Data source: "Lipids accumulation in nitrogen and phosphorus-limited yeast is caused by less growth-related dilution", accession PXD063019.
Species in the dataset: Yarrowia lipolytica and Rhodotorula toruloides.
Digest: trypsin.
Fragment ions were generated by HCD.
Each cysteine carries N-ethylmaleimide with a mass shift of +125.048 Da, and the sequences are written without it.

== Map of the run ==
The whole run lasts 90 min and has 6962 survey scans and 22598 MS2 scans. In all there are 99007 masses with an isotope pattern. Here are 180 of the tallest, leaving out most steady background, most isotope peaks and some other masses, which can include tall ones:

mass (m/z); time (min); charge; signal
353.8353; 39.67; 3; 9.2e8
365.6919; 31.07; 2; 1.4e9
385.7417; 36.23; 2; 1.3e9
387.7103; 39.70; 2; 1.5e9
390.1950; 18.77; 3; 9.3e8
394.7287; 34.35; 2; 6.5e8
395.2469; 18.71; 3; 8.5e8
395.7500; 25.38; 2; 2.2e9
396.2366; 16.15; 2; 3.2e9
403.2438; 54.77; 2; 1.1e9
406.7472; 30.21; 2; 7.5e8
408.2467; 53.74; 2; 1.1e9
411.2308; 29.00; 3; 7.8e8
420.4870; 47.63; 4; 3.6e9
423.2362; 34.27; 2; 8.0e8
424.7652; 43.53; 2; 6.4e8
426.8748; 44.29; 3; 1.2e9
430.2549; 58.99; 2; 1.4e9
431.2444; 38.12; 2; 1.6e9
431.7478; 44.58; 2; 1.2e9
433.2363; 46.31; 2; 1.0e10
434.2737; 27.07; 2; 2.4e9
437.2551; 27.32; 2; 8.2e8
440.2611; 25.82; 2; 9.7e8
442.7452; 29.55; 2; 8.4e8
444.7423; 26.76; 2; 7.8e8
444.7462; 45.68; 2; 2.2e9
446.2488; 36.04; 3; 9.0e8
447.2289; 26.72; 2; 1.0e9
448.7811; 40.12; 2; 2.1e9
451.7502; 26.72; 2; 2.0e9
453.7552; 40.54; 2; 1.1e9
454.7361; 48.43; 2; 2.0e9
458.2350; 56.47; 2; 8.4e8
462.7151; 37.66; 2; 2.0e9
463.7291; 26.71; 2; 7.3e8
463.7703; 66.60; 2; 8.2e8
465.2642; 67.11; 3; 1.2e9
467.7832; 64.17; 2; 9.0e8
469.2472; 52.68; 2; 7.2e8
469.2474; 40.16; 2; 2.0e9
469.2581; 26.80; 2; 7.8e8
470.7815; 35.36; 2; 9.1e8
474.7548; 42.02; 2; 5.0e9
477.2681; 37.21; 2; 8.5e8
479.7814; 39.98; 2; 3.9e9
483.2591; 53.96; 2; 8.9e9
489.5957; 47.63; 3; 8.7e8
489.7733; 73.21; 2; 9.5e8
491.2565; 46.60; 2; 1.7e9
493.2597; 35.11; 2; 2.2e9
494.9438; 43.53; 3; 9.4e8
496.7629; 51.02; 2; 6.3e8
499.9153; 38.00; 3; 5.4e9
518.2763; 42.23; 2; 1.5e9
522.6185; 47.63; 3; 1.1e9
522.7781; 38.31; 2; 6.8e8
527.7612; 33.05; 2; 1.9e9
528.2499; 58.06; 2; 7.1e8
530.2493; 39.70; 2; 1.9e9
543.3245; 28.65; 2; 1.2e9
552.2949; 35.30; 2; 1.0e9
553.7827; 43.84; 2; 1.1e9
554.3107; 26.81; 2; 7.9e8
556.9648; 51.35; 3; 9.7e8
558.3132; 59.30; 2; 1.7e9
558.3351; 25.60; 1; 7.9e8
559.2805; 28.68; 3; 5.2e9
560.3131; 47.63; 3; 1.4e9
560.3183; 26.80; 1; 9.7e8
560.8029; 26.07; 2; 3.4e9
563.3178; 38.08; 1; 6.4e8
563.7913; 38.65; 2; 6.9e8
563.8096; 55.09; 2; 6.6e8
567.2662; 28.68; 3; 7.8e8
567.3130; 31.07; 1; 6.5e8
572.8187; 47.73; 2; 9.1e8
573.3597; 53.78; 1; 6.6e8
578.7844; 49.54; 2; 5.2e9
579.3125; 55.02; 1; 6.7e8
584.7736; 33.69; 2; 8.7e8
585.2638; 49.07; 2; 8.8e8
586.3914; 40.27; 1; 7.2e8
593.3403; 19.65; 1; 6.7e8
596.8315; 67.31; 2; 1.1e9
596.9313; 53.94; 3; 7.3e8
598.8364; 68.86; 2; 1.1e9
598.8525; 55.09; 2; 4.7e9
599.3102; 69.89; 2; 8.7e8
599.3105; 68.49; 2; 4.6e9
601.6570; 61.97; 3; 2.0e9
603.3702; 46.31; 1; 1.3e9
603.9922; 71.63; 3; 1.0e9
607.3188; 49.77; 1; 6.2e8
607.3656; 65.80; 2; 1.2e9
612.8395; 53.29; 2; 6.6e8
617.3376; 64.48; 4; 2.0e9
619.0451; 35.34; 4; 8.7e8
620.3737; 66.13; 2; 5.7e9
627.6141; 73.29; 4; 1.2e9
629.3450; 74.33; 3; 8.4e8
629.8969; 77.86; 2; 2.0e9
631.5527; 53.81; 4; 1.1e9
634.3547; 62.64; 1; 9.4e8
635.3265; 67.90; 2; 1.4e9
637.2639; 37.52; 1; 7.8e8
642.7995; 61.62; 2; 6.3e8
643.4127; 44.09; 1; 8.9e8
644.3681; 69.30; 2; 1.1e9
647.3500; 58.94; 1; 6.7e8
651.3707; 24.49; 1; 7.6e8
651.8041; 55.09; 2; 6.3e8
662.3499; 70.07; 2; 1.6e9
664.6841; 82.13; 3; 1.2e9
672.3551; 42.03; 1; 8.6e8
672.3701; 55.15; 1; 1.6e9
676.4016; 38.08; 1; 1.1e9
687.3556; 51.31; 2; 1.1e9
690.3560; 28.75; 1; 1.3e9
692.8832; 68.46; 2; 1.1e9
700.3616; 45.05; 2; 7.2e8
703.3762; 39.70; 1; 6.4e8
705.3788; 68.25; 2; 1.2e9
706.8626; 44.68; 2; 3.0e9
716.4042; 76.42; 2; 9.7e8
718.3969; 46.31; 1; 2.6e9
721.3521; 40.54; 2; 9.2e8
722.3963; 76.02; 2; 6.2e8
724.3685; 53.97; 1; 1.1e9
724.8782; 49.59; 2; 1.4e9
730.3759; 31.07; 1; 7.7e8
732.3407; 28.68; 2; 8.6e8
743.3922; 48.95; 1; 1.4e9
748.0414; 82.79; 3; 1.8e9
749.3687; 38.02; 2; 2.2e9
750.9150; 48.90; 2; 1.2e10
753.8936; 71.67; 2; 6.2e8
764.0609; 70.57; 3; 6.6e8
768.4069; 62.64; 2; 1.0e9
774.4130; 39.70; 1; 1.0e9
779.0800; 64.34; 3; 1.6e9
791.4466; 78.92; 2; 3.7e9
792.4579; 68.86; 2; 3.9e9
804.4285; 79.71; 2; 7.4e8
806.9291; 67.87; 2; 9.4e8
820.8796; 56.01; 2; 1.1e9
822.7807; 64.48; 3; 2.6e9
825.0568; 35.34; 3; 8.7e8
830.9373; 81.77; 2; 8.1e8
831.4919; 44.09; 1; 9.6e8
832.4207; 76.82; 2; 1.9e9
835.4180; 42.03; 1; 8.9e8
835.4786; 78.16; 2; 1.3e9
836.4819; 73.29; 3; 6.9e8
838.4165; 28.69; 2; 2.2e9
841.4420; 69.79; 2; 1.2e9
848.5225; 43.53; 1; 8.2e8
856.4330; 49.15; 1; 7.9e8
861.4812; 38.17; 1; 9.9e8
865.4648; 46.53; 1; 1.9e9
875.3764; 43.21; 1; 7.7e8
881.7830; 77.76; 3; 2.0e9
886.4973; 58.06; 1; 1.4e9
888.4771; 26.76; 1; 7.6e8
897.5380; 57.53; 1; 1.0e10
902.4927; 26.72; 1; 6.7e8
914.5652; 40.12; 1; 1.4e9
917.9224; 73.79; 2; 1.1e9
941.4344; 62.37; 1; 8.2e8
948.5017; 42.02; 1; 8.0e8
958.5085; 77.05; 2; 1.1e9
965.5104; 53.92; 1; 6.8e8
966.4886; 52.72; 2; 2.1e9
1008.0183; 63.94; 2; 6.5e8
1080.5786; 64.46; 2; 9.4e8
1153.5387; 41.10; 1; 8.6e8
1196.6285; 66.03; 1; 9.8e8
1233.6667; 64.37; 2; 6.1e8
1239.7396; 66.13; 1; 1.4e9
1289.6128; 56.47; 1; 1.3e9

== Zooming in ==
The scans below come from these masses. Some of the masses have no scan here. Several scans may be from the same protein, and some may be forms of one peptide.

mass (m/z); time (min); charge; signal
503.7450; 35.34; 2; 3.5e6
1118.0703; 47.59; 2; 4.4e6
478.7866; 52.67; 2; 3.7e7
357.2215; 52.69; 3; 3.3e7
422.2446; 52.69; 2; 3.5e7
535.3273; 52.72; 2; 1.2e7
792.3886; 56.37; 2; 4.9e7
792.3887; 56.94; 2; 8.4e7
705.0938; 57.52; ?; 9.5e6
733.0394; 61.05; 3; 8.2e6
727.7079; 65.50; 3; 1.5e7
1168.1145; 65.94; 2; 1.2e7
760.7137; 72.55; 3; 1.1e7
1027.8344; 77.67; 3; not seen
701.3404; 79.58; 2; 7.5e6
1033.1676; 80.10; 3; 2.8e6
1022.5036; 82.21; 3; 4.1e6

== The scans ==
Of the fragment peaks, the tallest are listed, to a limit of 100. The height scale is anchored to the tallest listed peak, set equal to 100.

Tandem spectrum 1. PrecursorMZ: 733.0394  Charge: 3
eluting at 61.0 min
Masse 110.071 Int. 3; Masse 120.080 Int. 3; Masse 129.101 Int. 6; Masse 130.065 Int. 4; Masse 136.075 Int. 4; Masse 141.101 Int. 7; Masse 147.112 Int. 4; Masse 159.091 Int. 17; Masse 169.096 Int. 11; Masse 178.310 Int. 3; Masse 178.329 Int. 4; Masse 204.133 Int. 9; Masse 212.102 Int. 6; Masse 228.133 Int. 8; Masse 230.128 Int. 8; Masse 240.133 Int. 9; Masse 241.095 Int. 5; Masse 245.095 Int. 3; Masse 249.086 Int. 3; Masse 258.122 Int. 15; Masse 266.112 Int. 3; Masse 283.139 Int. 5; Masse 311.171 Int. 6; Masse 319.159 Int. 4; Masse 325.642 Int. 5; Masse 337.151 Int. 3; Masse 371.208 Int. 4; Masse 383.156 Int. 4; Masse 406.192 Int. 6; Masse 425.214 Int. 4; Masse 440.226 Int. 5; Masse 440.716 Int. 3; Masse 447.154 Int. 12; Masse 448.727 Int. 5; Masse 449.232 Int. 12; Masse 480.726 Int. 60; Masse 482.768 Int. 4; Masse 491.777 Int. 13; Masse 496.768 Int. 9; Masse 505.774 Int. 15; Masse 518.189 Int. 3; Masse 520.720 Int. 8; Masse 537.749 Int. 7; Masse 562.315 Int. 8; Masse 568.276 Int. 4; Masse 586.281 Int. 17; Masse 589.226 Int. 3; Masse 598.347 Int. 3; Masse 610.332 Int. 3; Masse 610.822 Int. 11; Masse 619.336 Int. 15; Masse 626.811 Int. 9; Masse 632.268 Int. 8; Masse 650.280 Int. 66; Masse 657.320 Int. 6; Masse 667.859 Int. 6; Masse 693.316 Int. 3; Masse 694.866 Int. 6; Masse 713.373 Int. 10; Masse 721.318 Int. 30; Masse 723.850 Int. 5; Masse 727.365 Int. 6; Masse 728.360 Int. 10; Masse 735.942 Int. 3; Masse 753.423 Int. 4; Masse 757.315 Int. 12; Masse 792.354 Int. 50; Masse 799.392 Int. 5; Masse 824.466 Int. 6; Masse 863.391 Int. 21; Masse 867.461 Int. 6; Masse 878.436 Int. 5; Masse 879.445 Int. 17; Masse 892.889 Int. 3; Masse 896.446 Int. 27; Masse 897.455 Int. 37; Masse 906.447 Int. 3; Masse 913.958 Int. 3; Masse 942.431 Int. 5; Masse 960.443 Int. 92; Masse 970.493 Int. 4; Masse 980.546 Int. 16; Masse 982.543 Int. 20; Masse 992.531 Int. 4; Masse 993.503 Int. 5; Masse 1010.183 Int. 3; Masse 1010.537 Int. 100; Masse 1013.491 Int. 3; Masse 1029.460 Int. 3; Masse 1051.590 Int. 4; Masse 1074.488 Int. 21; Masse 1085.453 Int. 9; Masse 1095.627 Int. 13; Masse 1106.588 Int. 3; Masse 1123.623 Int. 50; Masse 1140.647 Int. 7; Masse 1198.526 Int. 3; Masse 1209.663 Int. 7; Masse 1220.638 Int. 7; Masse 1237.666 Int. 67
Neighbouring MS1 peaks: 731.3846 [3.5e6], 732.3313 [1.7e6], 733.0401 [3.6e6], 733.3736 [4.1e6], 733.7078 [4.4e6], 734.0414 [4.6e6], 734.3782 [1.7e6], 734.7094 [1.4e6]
Ranking:
- WAIARDPSIINPAAAPM(+15.99)SN(+0.98)GK - 95%
Source protein: ATP-citrate synthase (FGENESH: predicted gene_11.31, A0A0K3CJ29)
Annotated peaks: 129.101 [y1-18], 141.101 [PA-28 internal], 147.112 [y1], 159.091 [immonium W], 169.096 [PA internal], 204.133 [y2], 212.102 [NP internal], 228.133 [IN internal], 230.128 [a2], 240.133 [PAA internal], 245.095 [PM(+15.99) internal], 258.122 [b2], 283.139 [NPA internal], 311.171 [PAAA internal], 319.159 [y3], 325.642 [y6^2+], 371.208 [b3], 406.192 [y4], 440.226 [b8-18^2+], 440.716 [b8-17^2+], 447.154 [PM(+15.99)SN(+0.98) internal], 448.727 [y10-64^2+], 449.232 [b8^2+], 480.726 [y10^2+], 496.768 [b9-18^2+], 505.774 [b9^2+], 537.749 [y11^2+], 562.315 [b10^2+], 586.281 [y6-64], 598.347 [b5], 610.332 [b11-18^2+], 610.822 [b11-17^2+], 619.336 [b11^2+], 632.268 [y6-18], 650.280 [y6], 657.320 [y7-64], 667.859 [b12^2+], 694.866 [b13-17^2+], 713.373 [b6], 721.318 [y7], 727.365 [prec-17^3+], 728.360 [y8-64], 792.354 [y8], 799.392 [y9-64], 863.391 [y9], 878.436 [y17^2+], 879.445 [b8-18], 896.446 [y10-64], 897.455 [b8], 913.958 [y18^2+], 942.431 [y10-18], 960.443 [y10], 970.493 [y19^2+], 982.543 [a9], 992.531 [b9-18], 1010.537 [b9], 1074.488 [y11], 1095.627 [a10], 1106.588 [b10-17], 1123.623 [b10], 1209.663 [a11], 1220.638 [b11-17], 1237.666 [b11]

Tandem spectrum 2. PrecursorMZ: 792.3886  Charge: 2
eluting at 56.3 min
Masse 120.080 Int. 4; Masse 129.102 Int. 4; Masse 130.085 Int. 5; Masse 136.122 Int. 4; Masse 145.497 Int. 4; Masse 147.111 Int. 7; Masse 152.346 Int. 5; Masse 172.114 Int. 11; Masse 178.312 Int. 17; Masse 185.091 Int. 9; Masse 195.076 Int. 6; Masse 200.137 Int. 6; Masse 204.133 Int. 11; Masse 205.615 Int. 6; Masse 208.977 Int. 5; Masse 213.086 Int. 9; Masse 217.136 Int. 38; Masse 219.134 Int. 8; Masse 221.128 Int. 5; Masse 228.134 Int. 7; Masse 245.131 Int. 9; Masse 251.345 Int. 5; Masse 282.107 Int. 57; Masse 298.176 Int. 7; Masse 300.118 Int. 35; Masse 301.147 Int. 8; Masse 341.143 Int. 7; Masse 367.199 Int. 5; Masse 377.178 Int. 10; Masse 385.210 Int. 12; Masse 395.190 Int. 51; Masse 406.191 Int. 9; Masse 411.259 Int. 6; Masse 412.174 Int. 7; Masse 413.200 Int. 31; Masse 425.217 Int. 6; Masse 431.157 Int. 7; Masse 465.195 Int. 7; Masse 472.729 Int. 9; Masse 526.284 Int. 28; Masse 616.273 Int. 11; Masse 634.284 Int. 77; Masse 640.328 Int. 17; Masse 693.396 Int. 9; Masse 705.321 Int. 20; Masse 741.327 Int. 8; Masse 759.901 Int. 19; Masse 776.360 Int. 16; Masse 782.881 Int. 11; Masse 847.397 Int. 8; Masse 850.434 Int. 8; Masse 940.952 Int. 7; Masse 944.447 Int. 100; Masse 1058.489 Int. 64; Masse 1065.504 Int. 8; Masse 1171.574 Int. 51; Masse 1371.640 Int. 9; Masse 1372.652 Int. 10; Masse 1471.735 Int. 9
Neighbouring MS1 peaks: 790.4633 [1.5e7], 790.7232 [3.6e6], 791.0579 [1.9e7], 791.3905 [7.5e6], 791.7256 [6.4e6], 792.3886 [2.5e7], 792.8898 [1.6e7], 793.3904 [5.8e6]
Compared with scan 1, this peptide measures about 613.33 Da lighter. Shared peaks include scan 1's y1, y2 and y4.
Ranking:
- DPSIINPAAAPMSN(+0.98)GK - 95%
Source protein: ATP-citrate synthase (FGENESH: predicted gene_11.31, A0A0K3CJ29)
Annotated peaks: 129.102 [y1-18], 130.085 [y1-17], 147.111 [y1], 185.091 [a2], 195.076 [b2-18], 200.137 [IN-28 internal], 204.133 [y2], 213.086 [b2], 228.134 [IN internal], 282.107 [b3-18], 298.176 [PSI internal], 300.118 [b3], 301.147 [y3-18], 395.190 [b4-18], 406.191 [y4], 411.259 [PSII internal], 413.200 [b4], 431.157 [PMSN(+0.98) internal], 472.729 [y10^2+], 526.284 [b5], 616.273 [y6-18], 634.284 [y6], 640.328 [b6], 705.321 [y7], 776.360 [y8], 847.397 [y9], 944.447 [y10], 1058.489 [y11], 1171.574 [y12]

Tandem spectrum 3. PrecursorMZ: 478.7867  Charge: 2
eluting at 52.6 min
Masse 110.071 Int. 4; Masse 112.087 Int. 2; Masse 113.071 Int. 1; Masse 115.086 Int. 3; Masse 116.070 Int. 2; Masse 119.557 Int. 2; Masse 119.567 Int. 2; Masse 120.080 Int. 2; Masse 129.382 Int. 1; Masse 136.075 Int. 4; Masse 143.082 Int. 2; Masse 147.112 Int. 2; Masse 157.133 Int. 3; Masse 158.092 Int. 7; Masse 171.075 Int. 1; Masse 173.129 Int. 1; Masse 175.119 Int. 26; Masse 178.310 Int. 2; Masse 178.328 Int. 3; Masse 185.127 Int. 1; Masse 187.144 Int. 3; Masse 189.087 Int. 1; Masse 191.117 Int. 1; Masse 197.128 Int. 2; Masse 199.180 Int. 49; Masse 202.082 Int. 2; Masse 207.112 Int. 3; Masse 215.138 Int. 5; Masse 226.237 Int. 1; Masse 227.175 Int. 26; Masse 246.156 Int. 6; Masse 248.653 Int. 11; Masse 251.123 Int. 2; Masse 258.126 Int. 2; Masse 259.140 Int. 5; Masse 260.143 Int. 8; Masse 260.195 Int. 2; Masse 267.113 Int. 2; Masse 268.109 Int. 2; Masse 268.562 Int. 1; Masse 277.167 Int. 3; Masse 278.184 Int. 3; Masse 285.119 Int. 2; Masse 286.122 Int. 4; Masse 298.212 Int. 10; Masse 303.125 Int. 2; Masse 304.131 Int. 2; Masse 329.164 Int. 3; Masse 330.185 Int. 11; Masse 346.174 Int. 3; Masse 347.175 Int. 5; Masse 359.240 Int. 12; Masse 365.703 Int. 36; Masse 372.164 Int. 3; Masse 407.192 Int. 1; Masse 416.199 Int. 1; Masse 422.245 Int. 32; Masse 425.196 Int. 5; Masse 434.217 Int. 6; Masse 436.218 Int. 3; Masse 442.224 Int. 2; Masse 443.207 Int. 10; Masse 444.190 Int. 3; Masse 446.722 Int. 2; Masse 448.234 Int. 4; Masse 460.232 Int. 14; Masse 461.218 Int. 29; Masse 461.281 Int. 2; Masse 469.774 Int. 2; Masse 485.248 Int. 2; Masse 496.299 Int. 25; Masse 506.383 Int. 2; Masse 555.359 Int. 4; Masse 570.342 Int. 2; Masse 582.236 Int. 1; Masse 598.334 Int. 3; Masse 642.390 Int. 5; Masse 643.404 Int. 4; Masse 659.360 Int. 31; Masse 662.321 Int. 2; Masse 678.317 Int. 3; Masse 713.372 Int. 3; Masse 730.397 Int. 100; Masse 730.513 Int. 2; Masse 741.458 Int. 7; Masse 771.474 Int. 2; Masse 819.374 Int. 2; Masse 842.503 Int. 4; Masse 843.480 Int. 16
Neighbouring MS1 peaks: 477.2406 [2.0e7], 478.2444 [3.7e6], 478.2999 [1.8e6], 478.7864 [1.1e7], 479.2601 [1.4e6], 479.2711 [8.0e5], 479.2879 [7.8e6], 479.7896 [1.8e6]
Ranking:
- LLAYHLAR - 99%
Source protein: ATP-citrate synthase (FGENESH: predicted gene_11.31, A0A0K3CJ29)
Annotated peaks: 110.071 [immonium H], 112.087 [immonium R-17], 136.075 [immonium Y], 157.133 [LA-28 internal], 158.092 [y1-17], 175.119 [y1], 185.127 [LA internal], 199.180 [a2], 227.175 [b2], 246.156 [y2], 248.653 [y4^2+], 298.212 [b3], 330.185 [y5^2+], 359.240 [y3], 365.703 [y6^2+], 372.164 [AYH internal], 422.245 [y7^2+], 485.248 [LAYH internal], 496.299 [y4], 570.342 [a5], 598.334 [b5], 659.360 [y5], 713.372 [y6-17], 730.397 [y6], 843.480 [y7]

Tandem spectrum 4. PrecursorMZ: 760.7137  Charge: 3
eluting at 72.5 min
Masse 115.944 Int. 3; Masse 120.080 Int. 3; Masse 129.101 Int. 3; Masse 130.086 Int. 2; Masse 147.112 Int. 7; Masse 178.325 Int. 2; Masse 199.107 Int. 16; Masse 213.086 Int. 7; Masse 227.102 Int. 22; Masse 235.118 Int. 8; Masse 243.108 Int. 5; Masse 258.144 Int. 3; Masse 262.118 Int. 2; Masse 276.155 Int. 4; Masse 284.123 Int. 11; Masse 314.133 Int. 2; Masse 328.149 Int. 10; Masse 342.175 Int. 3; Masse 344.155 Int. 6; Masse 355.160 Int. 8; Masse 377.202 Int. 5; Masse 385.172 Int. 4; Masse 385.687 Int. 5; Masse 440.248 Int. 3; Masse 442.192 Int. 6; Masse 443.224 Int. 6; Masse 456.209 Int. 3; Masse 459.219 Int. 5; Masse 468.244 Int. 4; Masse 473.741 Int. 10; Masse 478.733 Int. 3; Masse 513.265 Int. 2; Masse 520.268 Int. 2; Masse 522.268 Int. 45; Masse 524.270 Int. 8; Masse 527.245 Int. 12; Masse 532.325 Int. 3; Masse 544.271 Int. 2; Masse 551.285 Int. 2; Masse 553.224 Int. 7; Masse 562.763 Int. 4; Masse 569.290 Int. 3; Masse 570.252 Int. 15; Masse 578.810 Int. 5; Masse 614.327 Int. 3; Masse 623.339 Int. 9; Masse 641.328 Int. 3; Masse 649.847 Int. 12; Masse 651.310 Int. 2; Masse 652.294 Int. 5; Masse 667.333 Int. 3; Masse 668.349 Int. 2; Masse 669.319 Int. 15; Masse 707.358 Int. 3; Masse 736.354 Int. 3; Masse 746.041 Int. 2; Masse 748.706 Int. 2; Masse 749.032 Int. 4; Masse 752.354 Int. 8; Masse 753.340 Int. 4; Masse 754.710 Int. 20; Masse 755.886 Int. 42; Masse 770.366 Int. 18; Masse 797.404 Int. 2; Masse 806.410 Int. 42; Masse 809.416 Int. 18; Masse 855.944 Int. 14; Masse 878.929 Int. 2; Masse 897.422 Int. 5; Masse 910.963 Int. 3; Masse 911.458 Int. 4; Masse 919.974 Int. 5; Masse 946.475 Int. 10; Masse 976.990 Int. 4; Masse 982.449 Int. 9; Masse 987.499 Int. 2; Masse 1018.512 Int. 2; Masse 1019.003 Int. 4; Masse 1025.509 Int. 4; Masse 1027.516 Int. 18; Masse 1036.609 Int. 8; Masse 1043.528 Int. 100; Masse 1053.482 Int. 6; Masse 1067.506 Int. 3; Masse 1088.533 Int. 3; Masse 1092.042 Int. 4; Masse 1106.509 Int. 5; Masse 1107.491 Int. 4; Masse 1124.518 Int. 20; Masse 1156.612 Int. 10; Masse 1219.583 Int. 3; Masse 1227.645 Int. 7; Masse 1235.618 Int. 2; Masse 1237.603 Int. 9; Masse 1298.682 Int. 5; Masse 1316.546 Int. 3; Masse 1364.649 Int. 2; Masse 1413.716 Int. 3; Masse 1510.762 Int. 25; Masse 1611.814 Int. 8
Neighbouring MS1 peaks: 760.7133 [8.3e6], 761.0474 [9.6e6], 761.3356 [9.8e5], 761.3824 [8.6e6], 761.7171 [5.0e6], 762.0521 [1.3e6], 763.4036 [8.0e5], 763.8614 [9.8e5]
Ranking:
- PETNQVTPDAALPHWVFTEK - 99%
Source protein: ATP-citrate synthase (FGENESH: predicted gene_11.31, A0A0K3CJ29)
Annotated peaks: 120.080 [immonium F], 129.101 [y1-18], 130.086 [y1-17], 147.112 [y1], 199.107 [a2], 213.086 [PD internal], 227.102 [b2], 235.118 [PH internal], 243.108 [NQ internal], 258.144 [y2-18], 276.155 [y2], 284.123 [PDA internal], 314.133 [TPD internal], 328.149 [b3], 342.175 [NQV internal], 344.155 [TNQ internal], 355.160 [PDAA internal], 377.202 [y3], 385.172 [TPDA internal], 442.192 [b4], 443.224 [TNQV internal], 468.244 [PDAAL internal], 473.741 [y7^2+], 513.265 [y8-18^2+], 520.268 [PHWV internal], 522.268 [y8^2+], 524.270 [y4], 553.224 [b5-17], 570.252 [b5], 578.810 [y9^2+], 614.327 [y10^2+], 623.339 [y5], 641.328 [y11-17^2+], 649.847 [y11^2+], 651.310 [b6-18], 652.294 [b6-17], 667.333 [PHWVF internal], 669.319 [b6], 707.358 [y12^2+], 736.354 [b14^2+], 752.354 [b7-18], 753.340 [b7-17], 754.710 [prec-18^3+], 755.886 [y13^2+], 770.366 [b7], 797.404 [y14-18^2+], 806.410 [y14^2+], 809.416 [y6], 855.944 [y15^2+], 878.929 [b16^2+], 910.963 [y16-18^2+], 911.458 [y16-17^2+], 919.974 [y16^2+], 946.475 [y7], 976.990 [y17^2+], 982.449 [b9], 1018.512 [y18-18^2+], 1019.003 [y18-17^2+], 1025.509 [y8-18], 1027.516 [y18^2+], 1043.528 [y8], 1053.482 [b10], 1067.506 [b19^2+], 1092.042 [y19^2+], 1106.509 [b11-18], 1107.491 [b11-17], 1124.518 [b11], 1156.612 [y9], 1219.583 [b12-18], 1227.645 [y10], 1237.603 [b12], 1298.682 [y11], 1413.716 [y12], 1510.762 [y13], 1611.814 [y14]

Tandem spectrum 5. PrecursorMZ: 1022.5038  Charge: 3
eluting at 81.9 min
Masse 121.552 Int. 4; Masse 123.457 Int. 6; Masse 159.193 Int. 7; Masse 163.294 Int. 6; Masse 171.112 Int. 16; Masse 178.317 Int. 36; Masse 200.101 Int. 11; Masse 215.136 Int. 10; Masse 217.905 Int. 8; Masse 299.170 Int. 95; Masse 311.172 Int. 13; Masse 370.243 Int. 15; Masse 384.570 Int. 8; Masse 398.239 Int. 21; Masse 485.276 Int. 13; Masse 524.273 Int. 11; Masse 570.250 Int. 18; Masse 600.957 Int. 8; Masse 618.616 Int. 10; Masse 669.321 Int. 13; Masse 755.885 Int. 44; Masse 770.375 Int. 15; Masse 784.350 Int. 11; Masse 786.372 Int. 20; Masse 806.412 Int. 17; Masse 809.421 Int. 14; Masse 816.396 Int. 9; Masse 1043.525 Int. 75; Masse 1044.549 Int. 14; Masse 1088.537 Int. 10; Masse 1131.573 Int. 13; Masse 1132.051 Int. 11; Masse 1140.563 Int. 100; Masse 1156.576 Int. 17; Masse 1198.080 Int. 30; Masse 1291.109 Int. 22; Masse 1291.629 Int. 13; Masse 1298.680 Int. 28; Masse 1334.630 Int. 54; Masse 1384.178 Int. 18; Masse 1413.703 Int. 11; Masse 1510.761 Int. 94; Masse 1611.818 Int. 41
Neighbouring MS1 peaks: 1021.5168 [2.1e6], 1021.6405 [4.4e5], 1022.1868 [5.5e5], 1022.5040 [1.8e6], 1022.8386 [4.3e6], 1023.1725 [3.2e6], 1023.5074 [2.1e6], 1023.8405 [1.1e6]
Against scan 4, the neutral mass is about 785.37 Da heavier. Shared peaks include that scan's y6, y8, y11, y12, y13, y13^2+, y14 and y14^2+.
Ranking:
- VAQVSWDPETNQVTPDAALPHWVFTEK - 99%
Source protein: ATP-citrate synthase (FGENESH: predicted gene_11.31, A0A0K3CJ29)
Annotated peaks: 171.112 [b2], 200.101 [AQ internal], 299.170 [b3], 370.243 [a4], 398.239 [b4], 485.276 [b5], 524.273 [y4], 570.250 [PETNQ internal], 669.321 [PETNQV internal], 755.885 [y13^2+], 786.372 [b7], 806.412 [y14^2+], 809.421 [y6], 1043.525 [y8], 1131.573 [y20-18^2+], 1132.051 [y20-17^2+], 1140.563 [y20^2+], 1198.080 [y21^2+], 1291.109 [y22^2+], 1298.680 [y11], 1334.630 [y23^2+], 1384.178 [y24^2+], 1413.703 [y12], 1510.761 [y13], 1611.818 [y14]

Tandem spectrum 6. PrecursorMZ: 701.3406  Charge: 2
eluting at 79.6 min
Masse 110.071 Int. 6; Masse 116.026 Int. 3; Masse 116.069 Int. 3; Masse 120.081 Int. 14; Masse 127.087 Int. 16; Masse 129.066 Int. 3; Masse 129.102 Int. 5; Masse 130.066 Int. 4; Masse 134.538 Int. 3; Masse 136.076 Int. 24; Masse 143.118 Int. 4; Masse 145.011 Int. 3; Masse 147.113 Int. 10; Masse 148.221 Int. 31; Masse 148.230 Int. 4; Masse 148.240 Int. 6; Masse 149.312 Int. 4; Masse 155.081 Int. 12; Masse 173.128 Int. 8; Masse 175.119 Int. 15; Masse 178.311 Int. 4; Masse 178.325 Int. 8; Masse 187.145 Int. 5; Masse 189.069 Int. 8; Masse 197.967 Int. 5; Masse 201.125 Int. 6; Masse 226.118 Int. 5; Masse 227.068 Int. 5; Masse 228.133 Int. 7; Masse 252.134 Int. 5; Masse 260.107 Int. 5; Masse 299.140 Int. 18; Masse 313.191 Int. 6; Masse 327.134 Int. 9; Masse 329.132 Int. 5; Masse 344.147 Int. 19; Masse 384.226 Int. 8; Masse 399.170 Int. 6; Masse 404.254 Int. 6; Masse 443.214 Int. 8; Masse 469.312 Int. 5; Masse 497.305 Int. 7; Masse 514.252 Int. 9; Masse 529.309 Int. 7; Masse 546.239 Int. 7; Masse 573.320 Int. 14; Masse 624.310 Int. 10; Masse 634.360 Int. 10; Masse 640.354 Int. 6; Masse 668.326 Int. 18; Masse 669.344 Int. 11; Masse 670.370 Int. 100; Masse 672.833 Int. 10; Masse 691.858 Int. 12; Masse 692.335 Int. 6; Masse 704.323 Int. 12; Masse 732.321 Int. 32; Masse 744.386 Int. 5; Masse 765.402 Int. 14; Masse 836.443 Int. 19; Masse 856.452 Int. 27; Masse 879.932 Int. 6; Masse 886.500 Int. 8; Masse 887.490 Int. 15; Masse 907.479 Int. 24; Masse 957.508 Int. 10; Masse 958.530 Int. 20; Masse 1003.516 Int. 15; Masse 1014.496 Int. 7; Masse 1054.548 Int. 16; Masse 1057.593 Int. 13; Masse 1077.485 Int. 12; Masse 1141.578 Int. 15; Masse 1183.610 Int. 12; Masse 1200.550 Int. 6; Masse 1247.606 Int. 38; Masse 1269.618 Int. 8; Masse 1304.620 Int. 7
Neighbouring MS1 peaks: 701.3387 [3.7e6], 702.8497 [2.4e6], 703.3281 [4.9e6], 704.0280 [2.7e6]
Ranking:
- GPPM(+15.99)FWPPPFGR - 99%
Source protein: ATP-citrate synthase (FGENESH: predicted gene_11.31, A0A0K3CJ29)
Annotated peaks: 120.081 [immonium F], 127.087 [a2], 155.081 [b2], 175.119 [y1], 252.134 [b3], 399.170 [b4], 546.239 [b5], 573.320 [y5], 624.310 [y10^2+], 669.344 [prec-64^2+], 670.370 [y6], 672.833 [y11^2+], 692.335 [prec-18^2+], 704.323 [a6], 732.321 [b6], 856.452 [y7], 1003.516 [y8], 1183.610 [y10-64], 1247.606 [y10]

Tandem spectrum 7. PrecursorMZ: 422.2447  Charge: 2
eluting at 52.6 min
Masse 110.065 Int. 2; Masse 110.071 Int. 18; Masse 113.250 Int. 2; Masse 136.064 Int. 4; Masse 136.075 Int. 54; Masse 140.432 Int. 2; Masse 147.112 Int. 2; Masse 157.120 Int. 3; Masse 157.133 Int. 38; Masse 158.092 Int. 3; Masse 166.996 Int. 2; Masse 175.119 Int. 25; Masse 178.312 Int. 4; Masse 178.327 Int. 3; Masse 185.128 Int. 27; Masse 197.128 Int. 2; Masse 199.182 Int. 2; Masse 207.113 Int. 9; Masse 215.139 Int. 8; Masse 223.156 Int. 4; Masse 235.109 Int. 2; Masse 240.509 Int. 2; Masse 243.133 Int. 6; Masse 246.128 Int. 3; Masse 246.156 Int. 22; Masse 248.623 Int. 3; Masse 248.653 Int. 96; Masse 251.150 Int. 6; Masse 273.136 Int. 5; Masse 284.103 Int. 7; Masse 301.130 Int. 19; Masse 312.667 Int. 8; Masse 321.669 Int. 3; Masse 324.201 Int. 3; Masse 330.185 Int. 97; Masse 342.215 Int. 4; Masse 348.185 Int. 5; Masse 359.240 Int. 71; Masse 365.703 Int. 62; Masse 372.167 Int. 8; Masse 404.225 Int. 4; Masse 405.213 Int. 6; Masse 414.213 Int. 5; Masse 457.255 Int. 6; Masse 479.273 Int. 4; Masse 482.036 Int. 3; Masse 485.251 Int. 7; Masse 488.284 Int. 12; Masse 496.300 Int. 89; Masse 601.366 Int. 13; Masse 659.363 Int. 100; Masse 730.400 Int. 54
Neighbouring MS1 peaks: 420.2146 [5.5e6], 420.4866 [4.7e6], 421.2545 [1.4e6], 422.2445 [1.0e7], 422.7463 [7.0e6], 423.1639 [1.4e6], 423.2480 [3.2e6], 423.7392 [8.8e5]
Against scan 3, the neutral mass is about 113.08 Da lighter. The two peak together, so the shorter may have broken off the longer in the ion source. Recurring here: scan 3's y2, y3, y4, y4^2+, y5, y5^2+, y6 and y6^2+. Shifted by that mass: scan 3's b3 to 185.128 (b2 here), b5 to 485.251 (b4 here).
Ranking:
- LAYHLAR - 99%
Source protein: ATP-citrate synthase (FGENESH: predicted gene_11.31, A0A0K3CJ29)
Annotated peaks: 110.071 [immonium H], 136.075 [immonium Y], 157.133 [a2], 158.092 [y1-17], 175.119 [y1], 185.128 [b2], 207.113 [AY-28 internal], 223.156 [HL-28 internal], 235.109 [AY internal], 246.156 [y2], 248.653 [y4^2+], 251.150 [HL internal], 273.136 [YH-28 internal], 301.130 [YH internal], 321.669 [y5-17^2+], 330.185 [y5^2+], 342.215 [y3-17], 359.240 [y3], 365.703 [y6^2+], 372.167 [AYH internal], 414.213 [YHL internal], 457.255 [a4], 479.273 [y4-17], 485.251 [b4], 496.300 [y4], 659.363 [y5], 730.400 [y6]

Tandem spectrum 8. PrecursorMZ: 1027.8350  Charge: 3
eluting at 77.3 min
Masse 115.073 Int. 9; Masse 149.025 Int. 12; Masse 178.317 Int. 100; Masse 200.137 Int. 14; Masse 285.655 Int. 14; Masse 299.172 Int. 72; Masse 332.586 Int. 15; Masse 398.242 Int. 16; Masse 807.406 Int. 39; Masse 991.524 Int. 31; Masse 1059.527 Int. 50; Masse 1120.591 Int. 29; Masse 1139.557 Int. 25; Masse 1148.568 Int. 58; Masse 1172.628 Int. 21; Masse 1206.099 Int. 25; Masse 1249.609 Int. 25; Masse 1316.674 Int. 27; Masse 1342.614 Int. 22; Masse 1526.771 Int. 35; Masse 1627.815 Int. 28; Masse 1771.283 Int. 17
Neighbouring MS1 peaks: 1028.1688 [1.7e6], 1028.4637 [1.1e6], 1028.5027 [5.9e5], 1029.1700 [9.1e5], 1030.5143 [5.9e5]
Ranking:
- VAQVSWDPETNQVTPDAALPHW(+15.99)VFTEK - 20%
- VAQVSWDPETNQVTPDAALPH(+15.99)WVFTEK - 15%
These differ only in where the modification sits.
Source protein: ATP-citrate synthase (FGENESH: predicted gene_11.31, A0A0K3CJ29), if the peptide is right
Annotated peaks, assuming the first: 299.172 [b3], 398.242 [b4], 807.406 [y6-18], 1059.527 [y8], 1139.557 [y20-18^2+], 1148.568 [y20^2+], 1172.628 [y9], 1526.771 [y13], 1627.815 [y14]

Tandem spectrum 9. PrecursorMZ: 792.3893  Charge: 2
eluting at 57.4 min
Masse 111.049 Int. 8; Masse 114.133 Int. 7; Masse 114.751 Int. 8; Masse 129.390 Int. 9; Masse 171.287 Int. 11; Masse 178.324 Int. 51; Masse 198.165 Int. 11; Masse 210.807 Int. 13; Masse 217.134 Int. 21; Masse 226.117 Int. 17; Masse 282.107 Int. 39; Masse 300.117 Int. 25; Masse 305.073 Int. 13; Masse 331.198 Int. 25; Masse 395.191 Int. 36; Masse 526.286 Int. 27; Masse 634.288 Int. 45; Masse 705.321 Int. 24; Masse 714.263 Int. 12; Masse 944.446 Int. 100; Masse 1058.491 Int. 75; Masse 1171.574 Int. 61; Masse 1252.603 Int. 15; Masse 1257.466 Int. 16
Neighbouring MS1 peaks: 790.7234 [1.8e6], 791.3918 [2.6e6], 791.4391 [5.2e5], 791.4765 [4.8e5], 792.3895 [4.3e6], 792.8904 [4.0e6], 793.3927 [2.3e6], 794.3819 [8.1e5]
Same precursor as scan 2. Shared peaks include scan 2's b3, b5, y6, y7, y10, y11 and y12.
Ranking:
- DPSIINPAAAPMSN(+0.98)GK - 75%
Source protein: ATP-citrate synthase (FGENESH: predicted gene_11.31, A0A0K3CJ29), if the peptide is right
Annotated peaks: 282.107 [b3-18], 300.117 [b3], 395.191 [b4-18], 526.286 [b5], 634.288 [y6], 705.321 [y7], 944.446 [y10], 1058.491 [y11], 1171.574 [y12]

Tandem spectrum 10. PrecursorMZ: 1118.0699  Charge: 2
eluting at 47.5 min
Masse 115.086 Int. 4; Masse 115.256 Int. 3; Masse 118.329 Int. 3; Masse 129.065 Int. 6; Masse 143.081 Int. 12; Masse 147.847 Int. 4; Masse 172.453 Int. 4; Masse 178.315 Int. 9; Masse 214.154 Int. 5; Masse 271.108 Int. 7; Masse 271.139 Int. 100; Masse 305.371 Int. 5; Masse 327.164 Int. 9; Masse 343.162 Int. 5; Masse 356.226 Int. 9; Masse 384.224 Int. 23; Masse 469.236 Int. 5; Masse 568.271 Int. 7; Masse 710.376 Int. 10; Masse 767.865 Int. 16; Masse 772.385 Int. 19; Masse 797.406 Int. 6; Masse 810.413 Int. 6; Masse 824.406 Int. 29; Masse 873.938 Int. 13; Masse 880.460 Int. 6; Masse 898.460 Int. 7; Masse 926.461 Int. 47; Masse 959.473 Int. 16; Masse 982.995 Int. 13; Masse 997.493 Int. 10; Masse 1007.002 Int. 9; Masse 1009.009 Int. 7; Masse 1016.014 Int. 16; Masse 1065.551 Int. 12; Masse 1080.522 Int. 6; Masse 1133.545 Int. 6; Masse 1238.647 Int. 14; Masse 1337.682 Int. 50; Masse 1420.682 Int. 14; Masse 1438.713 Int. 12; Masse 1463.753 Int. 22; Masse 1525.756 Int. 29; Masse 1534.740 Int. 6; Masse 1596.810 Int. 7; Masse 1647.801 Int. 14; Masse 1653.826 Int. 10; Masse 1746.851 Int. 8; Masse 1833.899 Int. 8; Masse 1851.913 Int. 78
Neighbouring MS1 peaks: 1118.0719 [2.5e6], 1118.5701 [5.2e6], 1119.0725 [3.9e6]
Ranking:
- AAQLPTGASTPSRPQPQDNIVS - 99%
Source protein: ATP-citrate synthase (FGENESH: predicted gene_11.31, A0A0K3CJ29)
Annotated peaks: 115.086 [a2], 129.065 [GA internal], 143.081 [b2], 271.139 [b3], 327.164 [PTGA internal], 343.162 [DNI internal], 356.226 [a4], 384.224 [b4], 568.271 [PQDNI internal], 710.376 [b8], 772.385 [y7], 797.406 [b9], 880.460 [b10-18], 898.460 [b10], 926.461 [y18^2+], 959.473 [b19^2+], 982.995 [y19^2+], 997.493 [y9], 1007.002 [b20-18^2+], 1016.014 [b20^2+], 1065.551 [b21^2+], 1238.647 [b13], 1337.682 [y12], 1438.713 [y13], 1463.753 [b15], 1525.756 [y14], 1596.810 [y15], 1653.826 [y16], 1833.899 [y18-18], 1851.913 [y18]

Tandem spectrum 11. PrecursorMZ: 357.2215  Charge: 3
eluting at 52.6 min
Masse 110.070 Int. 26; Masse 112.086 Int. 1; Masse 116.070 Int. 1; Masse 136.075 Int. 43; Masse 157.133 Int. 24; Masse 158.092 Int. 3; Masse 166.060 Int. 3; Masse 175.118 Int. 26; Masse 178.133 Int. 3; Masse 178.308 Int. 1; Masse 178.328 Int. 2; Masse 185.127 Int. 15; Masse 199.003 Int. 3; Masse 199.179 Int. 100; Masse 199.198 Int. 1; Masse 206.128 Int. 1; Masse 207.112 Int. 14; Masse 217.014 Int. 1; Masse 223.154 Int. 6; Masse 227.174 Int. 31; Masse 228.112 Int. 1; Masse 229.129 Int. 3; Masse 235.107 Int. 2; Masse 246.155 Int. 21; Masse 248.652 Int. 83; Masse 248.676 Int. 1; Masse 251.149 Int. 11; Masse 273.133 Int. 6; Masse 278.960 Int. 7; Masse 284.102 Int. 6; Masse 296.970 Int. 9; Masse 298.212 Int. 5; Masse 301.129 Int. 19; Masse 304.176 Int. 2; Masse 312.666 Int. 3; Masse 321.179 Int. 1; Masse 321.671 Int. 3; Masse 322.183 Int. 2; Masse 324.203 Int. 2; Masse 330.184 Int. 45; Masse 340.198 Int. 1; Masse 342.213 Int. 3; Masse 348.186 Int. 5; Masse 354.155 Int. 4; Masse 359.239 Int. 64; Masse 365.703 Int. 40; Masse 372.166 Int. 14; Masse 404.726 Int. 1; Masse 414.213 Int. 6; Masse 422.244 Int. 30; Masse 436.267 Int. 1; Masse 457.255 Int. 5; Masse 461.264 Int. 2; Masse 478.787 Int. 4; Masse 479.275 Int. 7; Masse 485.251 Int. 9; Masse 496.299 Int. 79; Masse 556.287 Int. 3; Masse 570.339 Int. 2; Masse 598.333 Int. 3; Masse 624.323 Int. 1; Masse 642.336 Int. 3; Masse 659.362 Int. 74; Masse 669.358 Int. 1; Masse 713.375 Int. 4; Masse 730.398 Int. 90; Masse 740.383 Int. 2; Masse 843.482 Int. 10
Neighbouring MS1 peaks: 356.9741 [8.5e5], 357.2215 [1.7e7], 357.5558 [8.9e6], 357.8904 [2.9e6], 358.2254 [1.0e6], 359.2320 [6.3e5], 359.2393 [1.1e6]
Compared with scan 3, the neutral mass is about 113.08 Da heavier. The two peak together, so the shorter may have broken off the longer in the ion source. The peaks in common include scan 3's y4, y4^2+, y5, y5^2+, y6, y6^2+, y7 and y7^2+.
Ranking:
- LLLAYHLAR - 99%
Source protein: ATP-citrate synthase (FGENESH: predicted gene_11.31, A0A0K3CJ29)
Annotated peaks: 110.070 [immonium H], 112.086 [immonium R-17], 136.075 [immonium Y], 157.133 [LA-28 internal], 158.092 [y1-17], 175.118 [y1], 185.127 [LA internal], 199.179 [a2], 207.112 [AY-28 internal], 223.154 [HL-28 internal], 227.174 [b2], 229.129 [y2-17], 235.107 [AY internal], 246.155 [y2], 248.652 [y4^2+], 251.149 [HL internal], 273.133 [YH-28 internal], 298.212 [LLA internal], 301.129 [YH internal], 321.671 [y5-17^2+], 330.184 [y5^2+], 342.213 [y3-17], 359.239 [y3], 365.703 [y6^2+], 372.166 [AYH internal], 414.213 [YHL internal], 422.244 [y7^2+], 478.787 [y8^2+], 479.275 [y4-17], 485.251 [LAYH internal], 496.299 [y4], 642.336 [y5-17], 659.362 [y5], 713.375 [y6-17], 730.398 [y6], 843.482 [y7]

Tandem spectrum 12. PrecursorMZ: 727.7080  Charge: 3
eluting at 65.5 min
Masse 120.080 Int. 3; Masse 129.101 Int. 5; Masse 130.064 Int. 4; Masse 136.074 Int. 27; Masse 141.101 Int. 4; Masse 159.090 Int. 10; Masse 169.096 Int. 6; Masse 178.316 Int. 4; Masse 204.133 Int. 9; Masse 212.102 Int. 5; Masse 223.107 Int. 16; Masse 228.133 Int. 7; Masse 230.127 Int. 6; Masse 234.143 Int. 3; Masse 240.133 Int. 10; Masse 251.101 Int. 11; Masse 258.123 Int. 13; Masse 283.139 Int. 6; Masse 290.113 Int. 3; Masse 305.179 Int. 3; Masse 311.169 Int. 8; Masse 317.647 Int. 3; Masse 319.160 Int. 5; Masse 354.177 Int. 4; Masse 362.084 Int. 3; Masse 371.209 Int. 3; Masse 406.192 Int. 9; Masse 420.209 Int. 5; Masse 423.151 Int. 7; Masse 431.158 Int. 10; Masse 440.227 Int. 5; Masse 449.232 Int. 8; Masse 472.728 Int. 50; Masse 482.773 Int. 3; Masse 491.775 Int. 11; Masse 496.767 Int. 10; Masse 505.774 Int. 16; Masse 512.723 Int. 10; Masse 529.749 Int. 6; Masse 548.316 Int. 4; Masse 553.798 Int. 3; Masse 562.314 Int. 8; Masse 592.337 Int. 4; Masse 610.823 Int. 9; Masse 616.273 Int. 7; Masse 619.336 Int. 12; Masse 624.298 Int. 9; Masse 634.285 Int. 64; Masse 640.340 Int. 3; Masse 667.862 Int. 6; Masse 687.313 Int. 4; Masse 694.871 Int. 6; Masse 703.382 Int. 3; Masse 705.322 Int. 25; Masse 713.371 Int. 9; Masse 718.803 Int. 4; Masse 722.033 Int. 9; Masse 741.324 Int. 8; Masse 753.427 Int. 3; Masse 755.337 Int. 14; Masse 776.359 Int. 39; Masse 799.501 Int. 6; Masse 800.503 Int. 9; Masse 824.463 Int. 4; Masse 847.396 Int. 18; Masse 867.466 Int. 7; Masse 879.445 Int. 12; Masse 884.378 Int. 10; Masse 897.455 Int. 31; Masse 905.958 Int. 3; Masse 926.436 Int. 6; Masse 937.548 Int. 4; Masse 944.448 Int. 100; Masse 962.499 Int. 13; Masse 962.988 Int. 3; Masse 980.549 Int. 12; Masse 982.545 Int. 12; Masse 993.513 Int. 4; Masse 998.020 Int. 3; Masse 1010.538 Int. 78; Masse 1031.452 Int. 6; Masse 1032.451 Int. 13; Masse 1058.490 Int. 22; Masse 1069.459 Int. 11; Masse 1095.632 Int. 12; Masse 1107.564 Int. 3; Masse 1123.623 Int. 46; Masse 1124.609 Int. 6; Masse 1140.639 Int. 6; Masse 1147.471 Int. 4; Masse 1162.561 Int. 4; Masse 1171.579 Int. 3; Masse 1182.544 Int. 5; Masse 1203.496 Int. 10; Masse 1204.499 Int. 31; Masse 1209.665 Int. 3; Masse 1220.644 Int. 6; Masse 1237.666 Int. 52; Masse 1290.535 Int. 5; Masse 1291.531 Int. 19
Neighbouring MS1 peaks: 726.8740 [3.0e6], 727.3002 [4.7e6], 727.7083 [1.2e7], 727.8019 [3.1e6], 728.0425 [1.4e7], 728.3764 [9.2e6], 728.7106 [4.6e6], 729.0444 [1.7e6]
Relative to scan 1, the neutral mass is about 15.99 Da lighter. Shared peaks include scan 1's b10, b10^2+, b11, b11^2+, b12^2+, y2, y3 and y4. Shifted by that mass, divided by the ion's charge: that scan's y6 to 634.285, y6^2+ to 317.647, y7 to 705.322, y8 to 776.359, y9 to 847.396.
Ranking:
- WAIARDPSIINPAAAPMSN(+0.98)GK - 98%
Source protein: ATP-citrate synthase (FGENESH: predicted gene_11.31, A0A0K3CJ29)
Annotated peaks: 129.101 [y1-18], 141.101 [PA-28 internal], 159.090 [immonium W], 169.096 [PA internal], 204.133 [y2], 212.102 [NP internal], 228.133 [IN internal], 230.127 [a2], 240.133 [PAA internal], 258.123 [b2], 283.139 [NPA internal], 311.169 [PAAA internal], 317.647 [y6^2+], 319.160 [y3], 354.177 [NPAA internal], 371.209 [b3], 406.192 [y4], 431.158 [PMSN(+0.98) internal], 440.227 [b8-18^2+], 449.232 [b8^2+], 472.728 [y10^2+], 496.767 [b9-18^2+], 505.774 [b9^2+], 529.749 [y11^2+], 553.798 [b10-17^2+], 562.314 [b10^2+], 610.823 [b11-17^2+], 616.273 [y6-18], 619.336 [b11^2+], 634.285 [y6], 667.862 [b12^2+], 687.313 [y7-18], 694.871 [b13-17^2+], 703.382 [b13^2+], 705.322 [y7], 713.371 [b6], 722.033 [prec-17^3+], 776.359 [y8], 847.396 [y9], 879.445 [b8-18], 897.455 [b8], 905.958 [y18^2+], 926.436 [y10-18], 944.448 [y10], 962.499 [y19^2+], 982.545 [a9], 993.513 [b9-17], 998.020 [y20^2+], 1010.538 [b9], 1058.490 [y11], 1095.632 [a10], 1123.623 [b10], 1171.579 [y12], 1209.665 [a11], 1220.644 [b11-17], 1237.666 [b11]

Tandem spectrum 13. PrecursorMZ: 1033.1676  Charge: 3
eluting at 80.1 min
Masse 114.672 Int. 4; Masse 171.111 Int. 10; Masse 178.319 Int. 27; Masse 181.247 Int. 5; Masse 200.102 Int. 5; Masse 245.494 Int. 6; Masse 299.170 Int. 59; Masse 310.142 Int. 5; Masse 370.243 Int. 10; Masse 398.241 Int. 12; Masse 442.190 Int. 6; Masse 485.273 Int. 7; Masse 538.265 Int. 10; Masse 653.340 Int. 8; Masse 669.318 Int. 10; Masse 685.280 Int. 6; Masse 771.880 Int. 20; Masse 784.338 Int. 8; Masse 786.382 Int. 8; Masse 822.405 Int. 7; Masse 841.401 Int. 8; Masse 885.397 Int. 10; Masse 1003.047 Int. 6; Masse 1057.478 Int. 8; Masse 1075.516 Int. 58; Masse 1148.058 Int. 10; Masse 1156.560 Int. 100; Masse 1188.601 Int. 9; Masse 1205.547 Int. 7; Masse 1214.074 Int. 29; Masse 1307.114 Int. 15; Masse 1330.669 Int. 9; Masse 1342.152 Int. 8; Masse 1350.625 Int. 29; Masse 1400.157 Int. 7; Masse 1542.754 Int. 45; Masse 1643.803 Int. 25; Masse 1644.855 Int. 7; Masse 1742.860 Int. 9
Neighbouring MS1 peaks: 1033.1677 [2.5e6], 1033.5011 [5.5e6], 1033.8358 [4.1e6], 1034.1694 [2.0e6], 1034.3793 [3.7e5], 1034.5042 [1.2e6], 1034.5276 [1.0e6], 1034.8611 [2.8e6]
Relative to scan 5, the neutral mass is about 31.99 Da heavier. Shared peaks include that scan's b2, b3, b4, b5 and b7. Moved by the same mass, divided by the ion's charge: scan 5's y6 to 841.401, y8 to 1075.516, y11 to 1330.669, y13 to 1542.754, y13^2+ to 771.880.
Ranking:
- VAQVSWDPETNQVTPDAALPHW(+31.99)VFTEK - 80%
Source protein: ATP-citrate synthase (FGENESH: predicted gene_11.31, A0A0K3CJ29), if the peptide is right
Annotated peaks: 171.111 [b2], 200.102 [AQ internal], 299.170 [b3], 370.243 [a4], 398.241 [b4], 442.190 [PETN internal], 485.273 [b5], 538.265 [y8^2+], 653.340 [b6-18], 669.318 [PETNQV internal], 771.880 [y13^2+], 786.382 [b7], 822.405 [y14^2+], 841.401 [y6], 1075.516 [y8], 1148.058 [y20-17^2+], 1156.560 [y20^2+], 1188.601 [y9], 1205.547 [y21-17^2+], 1214.074 [y21^2+], 1307.114 [y22^2+], 1330.669 [y11], 1350.625 [y23^2+], 1400.157 [y24^2+], 1542.754 [y13], 1643.803 [y14], 1742.860 [y15]

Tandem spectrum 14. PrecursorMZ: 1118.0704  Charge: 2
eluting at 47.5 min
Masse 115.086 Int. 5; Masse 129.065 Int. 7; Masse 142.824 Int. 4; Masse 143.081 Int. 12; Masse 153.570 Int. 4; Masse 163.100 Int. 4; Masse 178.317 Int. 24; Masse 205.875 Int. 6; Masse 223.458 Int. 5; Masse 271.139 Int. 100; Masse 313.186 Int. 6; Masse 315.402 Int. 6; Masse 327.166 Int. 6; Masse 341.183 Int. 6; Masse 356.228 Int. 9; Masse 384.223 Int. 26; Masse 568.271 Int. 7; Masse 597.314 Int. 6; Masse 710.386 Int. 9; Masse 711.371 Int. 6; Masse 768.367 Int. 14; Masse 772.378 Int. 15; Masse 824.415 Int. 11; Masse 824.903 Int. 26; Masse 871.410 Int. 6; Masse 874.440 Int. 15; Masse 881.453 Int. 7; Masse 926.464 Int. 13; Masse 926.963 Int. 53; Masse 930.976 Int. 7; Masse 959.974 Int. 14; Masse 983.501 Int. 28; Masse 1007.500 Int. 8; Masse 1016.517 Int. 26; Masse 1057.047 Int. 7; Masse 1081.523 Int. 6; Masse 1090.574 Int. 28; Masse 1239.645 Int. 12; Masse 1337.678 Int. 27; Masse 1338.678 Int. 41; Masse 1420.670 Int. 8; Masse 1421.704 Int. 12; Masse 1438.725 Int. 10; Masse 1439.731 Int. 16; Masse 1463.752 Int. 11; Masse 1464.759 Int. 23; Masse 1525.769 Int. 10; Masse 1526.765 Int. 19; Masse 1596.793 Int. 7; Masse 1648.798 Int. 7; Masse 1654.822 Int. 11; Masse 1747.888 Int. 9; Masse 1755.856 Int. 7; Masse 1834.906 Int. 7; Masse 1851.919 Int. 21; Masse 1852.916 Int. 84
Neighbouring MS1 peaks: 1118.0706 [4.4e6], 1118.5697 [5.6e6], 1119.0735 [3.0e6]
Same precursor as scan 10 and at about the same time. Shared peaks include scan 10's b15, y7, y12, y13, y14, y15, y18 and y18^2+.
Ranking:
- AAQLPTGASTPSRPQPQDNIVS - 90%
Source protein: ATP-citrate synthase (FGENESH: predicted gene_11.31, A0A0K3CJ29)
Annotated peaks: 115.086 [a2], 143.081 [b2], 271.139 [b3], 313.186 [AQL internal], 327.166 [PTGA internal], 356.228 [a4], 384.223 [b4], 568.271 [PQDNI internal], 710.386 [b8], 772.378 [y7], 926.464 [y18^2+], 1007.500 [b20-17^2+], 1057.047 [b21-17^2+], 1337.678 [y12], 1338.678 [y12 isotope], 1421.704 [y13-17], 1438.725 [y13], 1439.731 [y13 isotope], 1463.752 [b15], 1525.769 [y14], 1596.793 [y15], 1834.906 [y18-17], 1851.919 [y18]

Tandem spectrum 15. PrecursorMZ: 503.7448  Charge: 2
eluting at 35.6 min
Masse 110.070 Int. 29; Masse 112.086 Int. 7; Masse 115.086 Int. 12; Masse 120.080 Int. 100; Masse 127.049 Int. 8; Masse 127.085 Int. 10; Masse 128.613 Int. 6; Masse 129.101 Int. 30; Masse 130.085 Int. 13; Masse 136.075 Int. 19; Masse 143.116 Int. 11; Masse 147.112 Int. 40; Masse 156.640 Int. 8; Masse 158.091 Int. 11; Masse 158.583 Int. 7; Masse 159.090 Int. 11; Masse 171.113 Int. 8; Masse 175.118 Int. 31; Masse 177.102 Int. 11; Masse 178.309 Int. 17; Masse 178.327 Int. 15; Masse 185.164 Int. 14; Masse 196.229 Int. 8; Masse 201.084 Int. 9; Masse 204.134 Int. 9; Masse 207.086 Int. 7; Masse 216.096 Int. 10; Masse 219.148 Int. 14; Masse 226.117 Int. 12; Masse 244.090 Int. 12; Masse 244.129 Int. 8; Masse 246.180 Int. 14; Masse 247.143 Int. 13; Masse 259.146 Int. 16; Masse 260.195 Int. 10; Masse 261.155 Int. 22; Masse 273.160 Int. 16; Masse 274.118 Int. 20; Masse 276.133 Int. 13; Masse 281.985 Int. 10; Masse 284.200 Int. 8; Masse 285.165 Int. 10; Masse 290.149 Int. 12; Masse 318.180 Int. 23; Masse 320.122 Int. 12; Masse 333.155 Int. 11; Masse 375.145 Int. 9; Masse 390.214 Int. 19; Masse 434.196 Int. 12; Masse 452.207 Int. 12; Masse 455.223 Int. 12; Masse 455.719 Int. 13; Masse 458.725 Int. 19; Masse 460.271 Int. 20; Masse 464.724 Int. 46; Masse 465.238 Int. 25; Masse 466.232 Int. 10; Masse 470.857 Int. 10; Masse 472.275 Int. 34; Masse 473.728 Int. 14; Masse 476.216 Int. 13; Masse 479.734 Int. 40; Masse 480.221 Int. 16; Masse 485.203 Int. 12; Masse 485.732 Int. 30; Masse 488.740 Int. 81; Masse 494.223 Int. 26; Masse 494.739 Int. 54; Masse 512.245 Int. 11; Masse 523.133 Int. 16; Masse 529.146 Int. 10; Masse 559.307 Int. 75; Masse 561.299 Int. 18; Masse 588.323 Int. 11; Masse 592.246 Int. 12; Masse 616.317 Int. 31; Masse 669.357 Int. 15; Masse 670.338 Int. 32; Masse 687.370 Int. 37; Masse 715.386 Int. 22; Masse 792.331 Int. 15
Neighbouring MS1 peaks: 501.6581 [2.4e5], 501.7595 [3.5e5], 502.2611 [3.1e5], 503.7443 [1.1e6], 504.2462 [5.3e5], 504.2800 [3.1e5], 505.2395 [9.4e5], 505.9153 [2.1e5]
Ranking:
- DGFQSPEVK - 95%
Source protein: ATP-citrate synthase (FGENESH: predicted gene_11.31, A0A0K3CJ29)
Annotated peaks: 120.080 [immonium F], 129.101 [y1-18], 130.085 [y1-17], 147.112 [y1], 246.180 [y2], 320.122 [b3], 333.155 [GFQ internal], 472.275 [y4], 494.739 [prec-18^2+], 559.307 [y5], 669.357 [y6-18], 670.338 [y6-17], 687.370 [y6]

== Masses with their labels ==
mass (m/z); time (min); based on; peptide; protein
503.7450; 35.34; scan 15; DGFQSPEVK; ATP-citrate synthase (A0A0K3CJ29)
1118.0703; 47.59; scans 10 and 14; AAQLPTGASTPSRPQPQDNIVS; ATP-citrate synthase (A0A0K3CJ29)
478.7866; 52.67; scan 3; LLAYHLAR; ATP-citrate synthase (A0A0K3CJ29)
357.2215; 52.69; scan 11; LLLAYHLAR; ATP-citrate synthase (A0A0K3CJ29)
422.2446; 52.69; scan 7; LAYHLAR; ATP-citrate synthase (A0A0K3CJ29)
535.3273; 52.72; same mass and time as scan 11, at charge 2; LLLAYHLAR; ATP-citrate synthase (A0A0K3CJ29)
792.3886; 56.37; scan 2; DPSIINPAAAPMSN(+0.98)GK; ATP-citrate synthase (A0A0K3CJ29)
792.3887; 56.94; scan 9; DPSIINPAAAPMSN(+0.98)GK (uncertain); ATP-citrate synthase (A0A0K3CJ29), if the peptide is right
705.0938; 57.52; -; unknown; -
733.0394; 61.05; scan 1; WAIARDPSIINPAAAPM(+15.99)SN(+0.98)GK; ATP-citrate synthase (A0A0K3CJ29)
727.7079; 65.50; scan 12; WAIARDPSIINPAAAPMSN(+0.98)GK; ATP-citrate synthase (A0A0K3CJ29)
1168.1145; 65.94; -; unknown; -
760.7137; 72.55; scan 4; PETNQVTPDAALPHWVFTEK; ATP-citrate synthase (A0A0K3CJ29)
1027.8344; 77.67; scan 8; VAQVSWDPETNQVTPDAALPHW(+15.99)VFTEK (only a guess); ATP-citrate synthase (A0A0K3CJ29), if the peptide is right
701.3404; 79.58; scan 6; GPPM(+15.99)FWPPPFGR; ATP-citrate synthase (A0A0K3CJ29)
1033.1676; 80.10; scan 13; VAQVSWDPETNQVTPDAALPHW(+31.99)VFTEK (uncertain); ATP-citrate synthase (A0A0K3CJ29), if the peptide is right
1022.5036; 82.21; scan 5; VAQVSWDPETNQVTPDAALPHWVFTEK; ATP-citrate synthase (A0A0K3CJ29)

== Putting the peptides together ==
- Scans 1, 2, 3, 4, 5, 6, 7, 10, 11, 12, 14 and 15: 10 peptides of ATP-citrate synthase (FGENESH: predicted gene_11.31, A0A0K3CJ29). These scans cover residues 13-21, 33-68, 255-275, 281-292 and 504-525 of its 1157 residues. Scans 8, 9 and 13 may belong here too.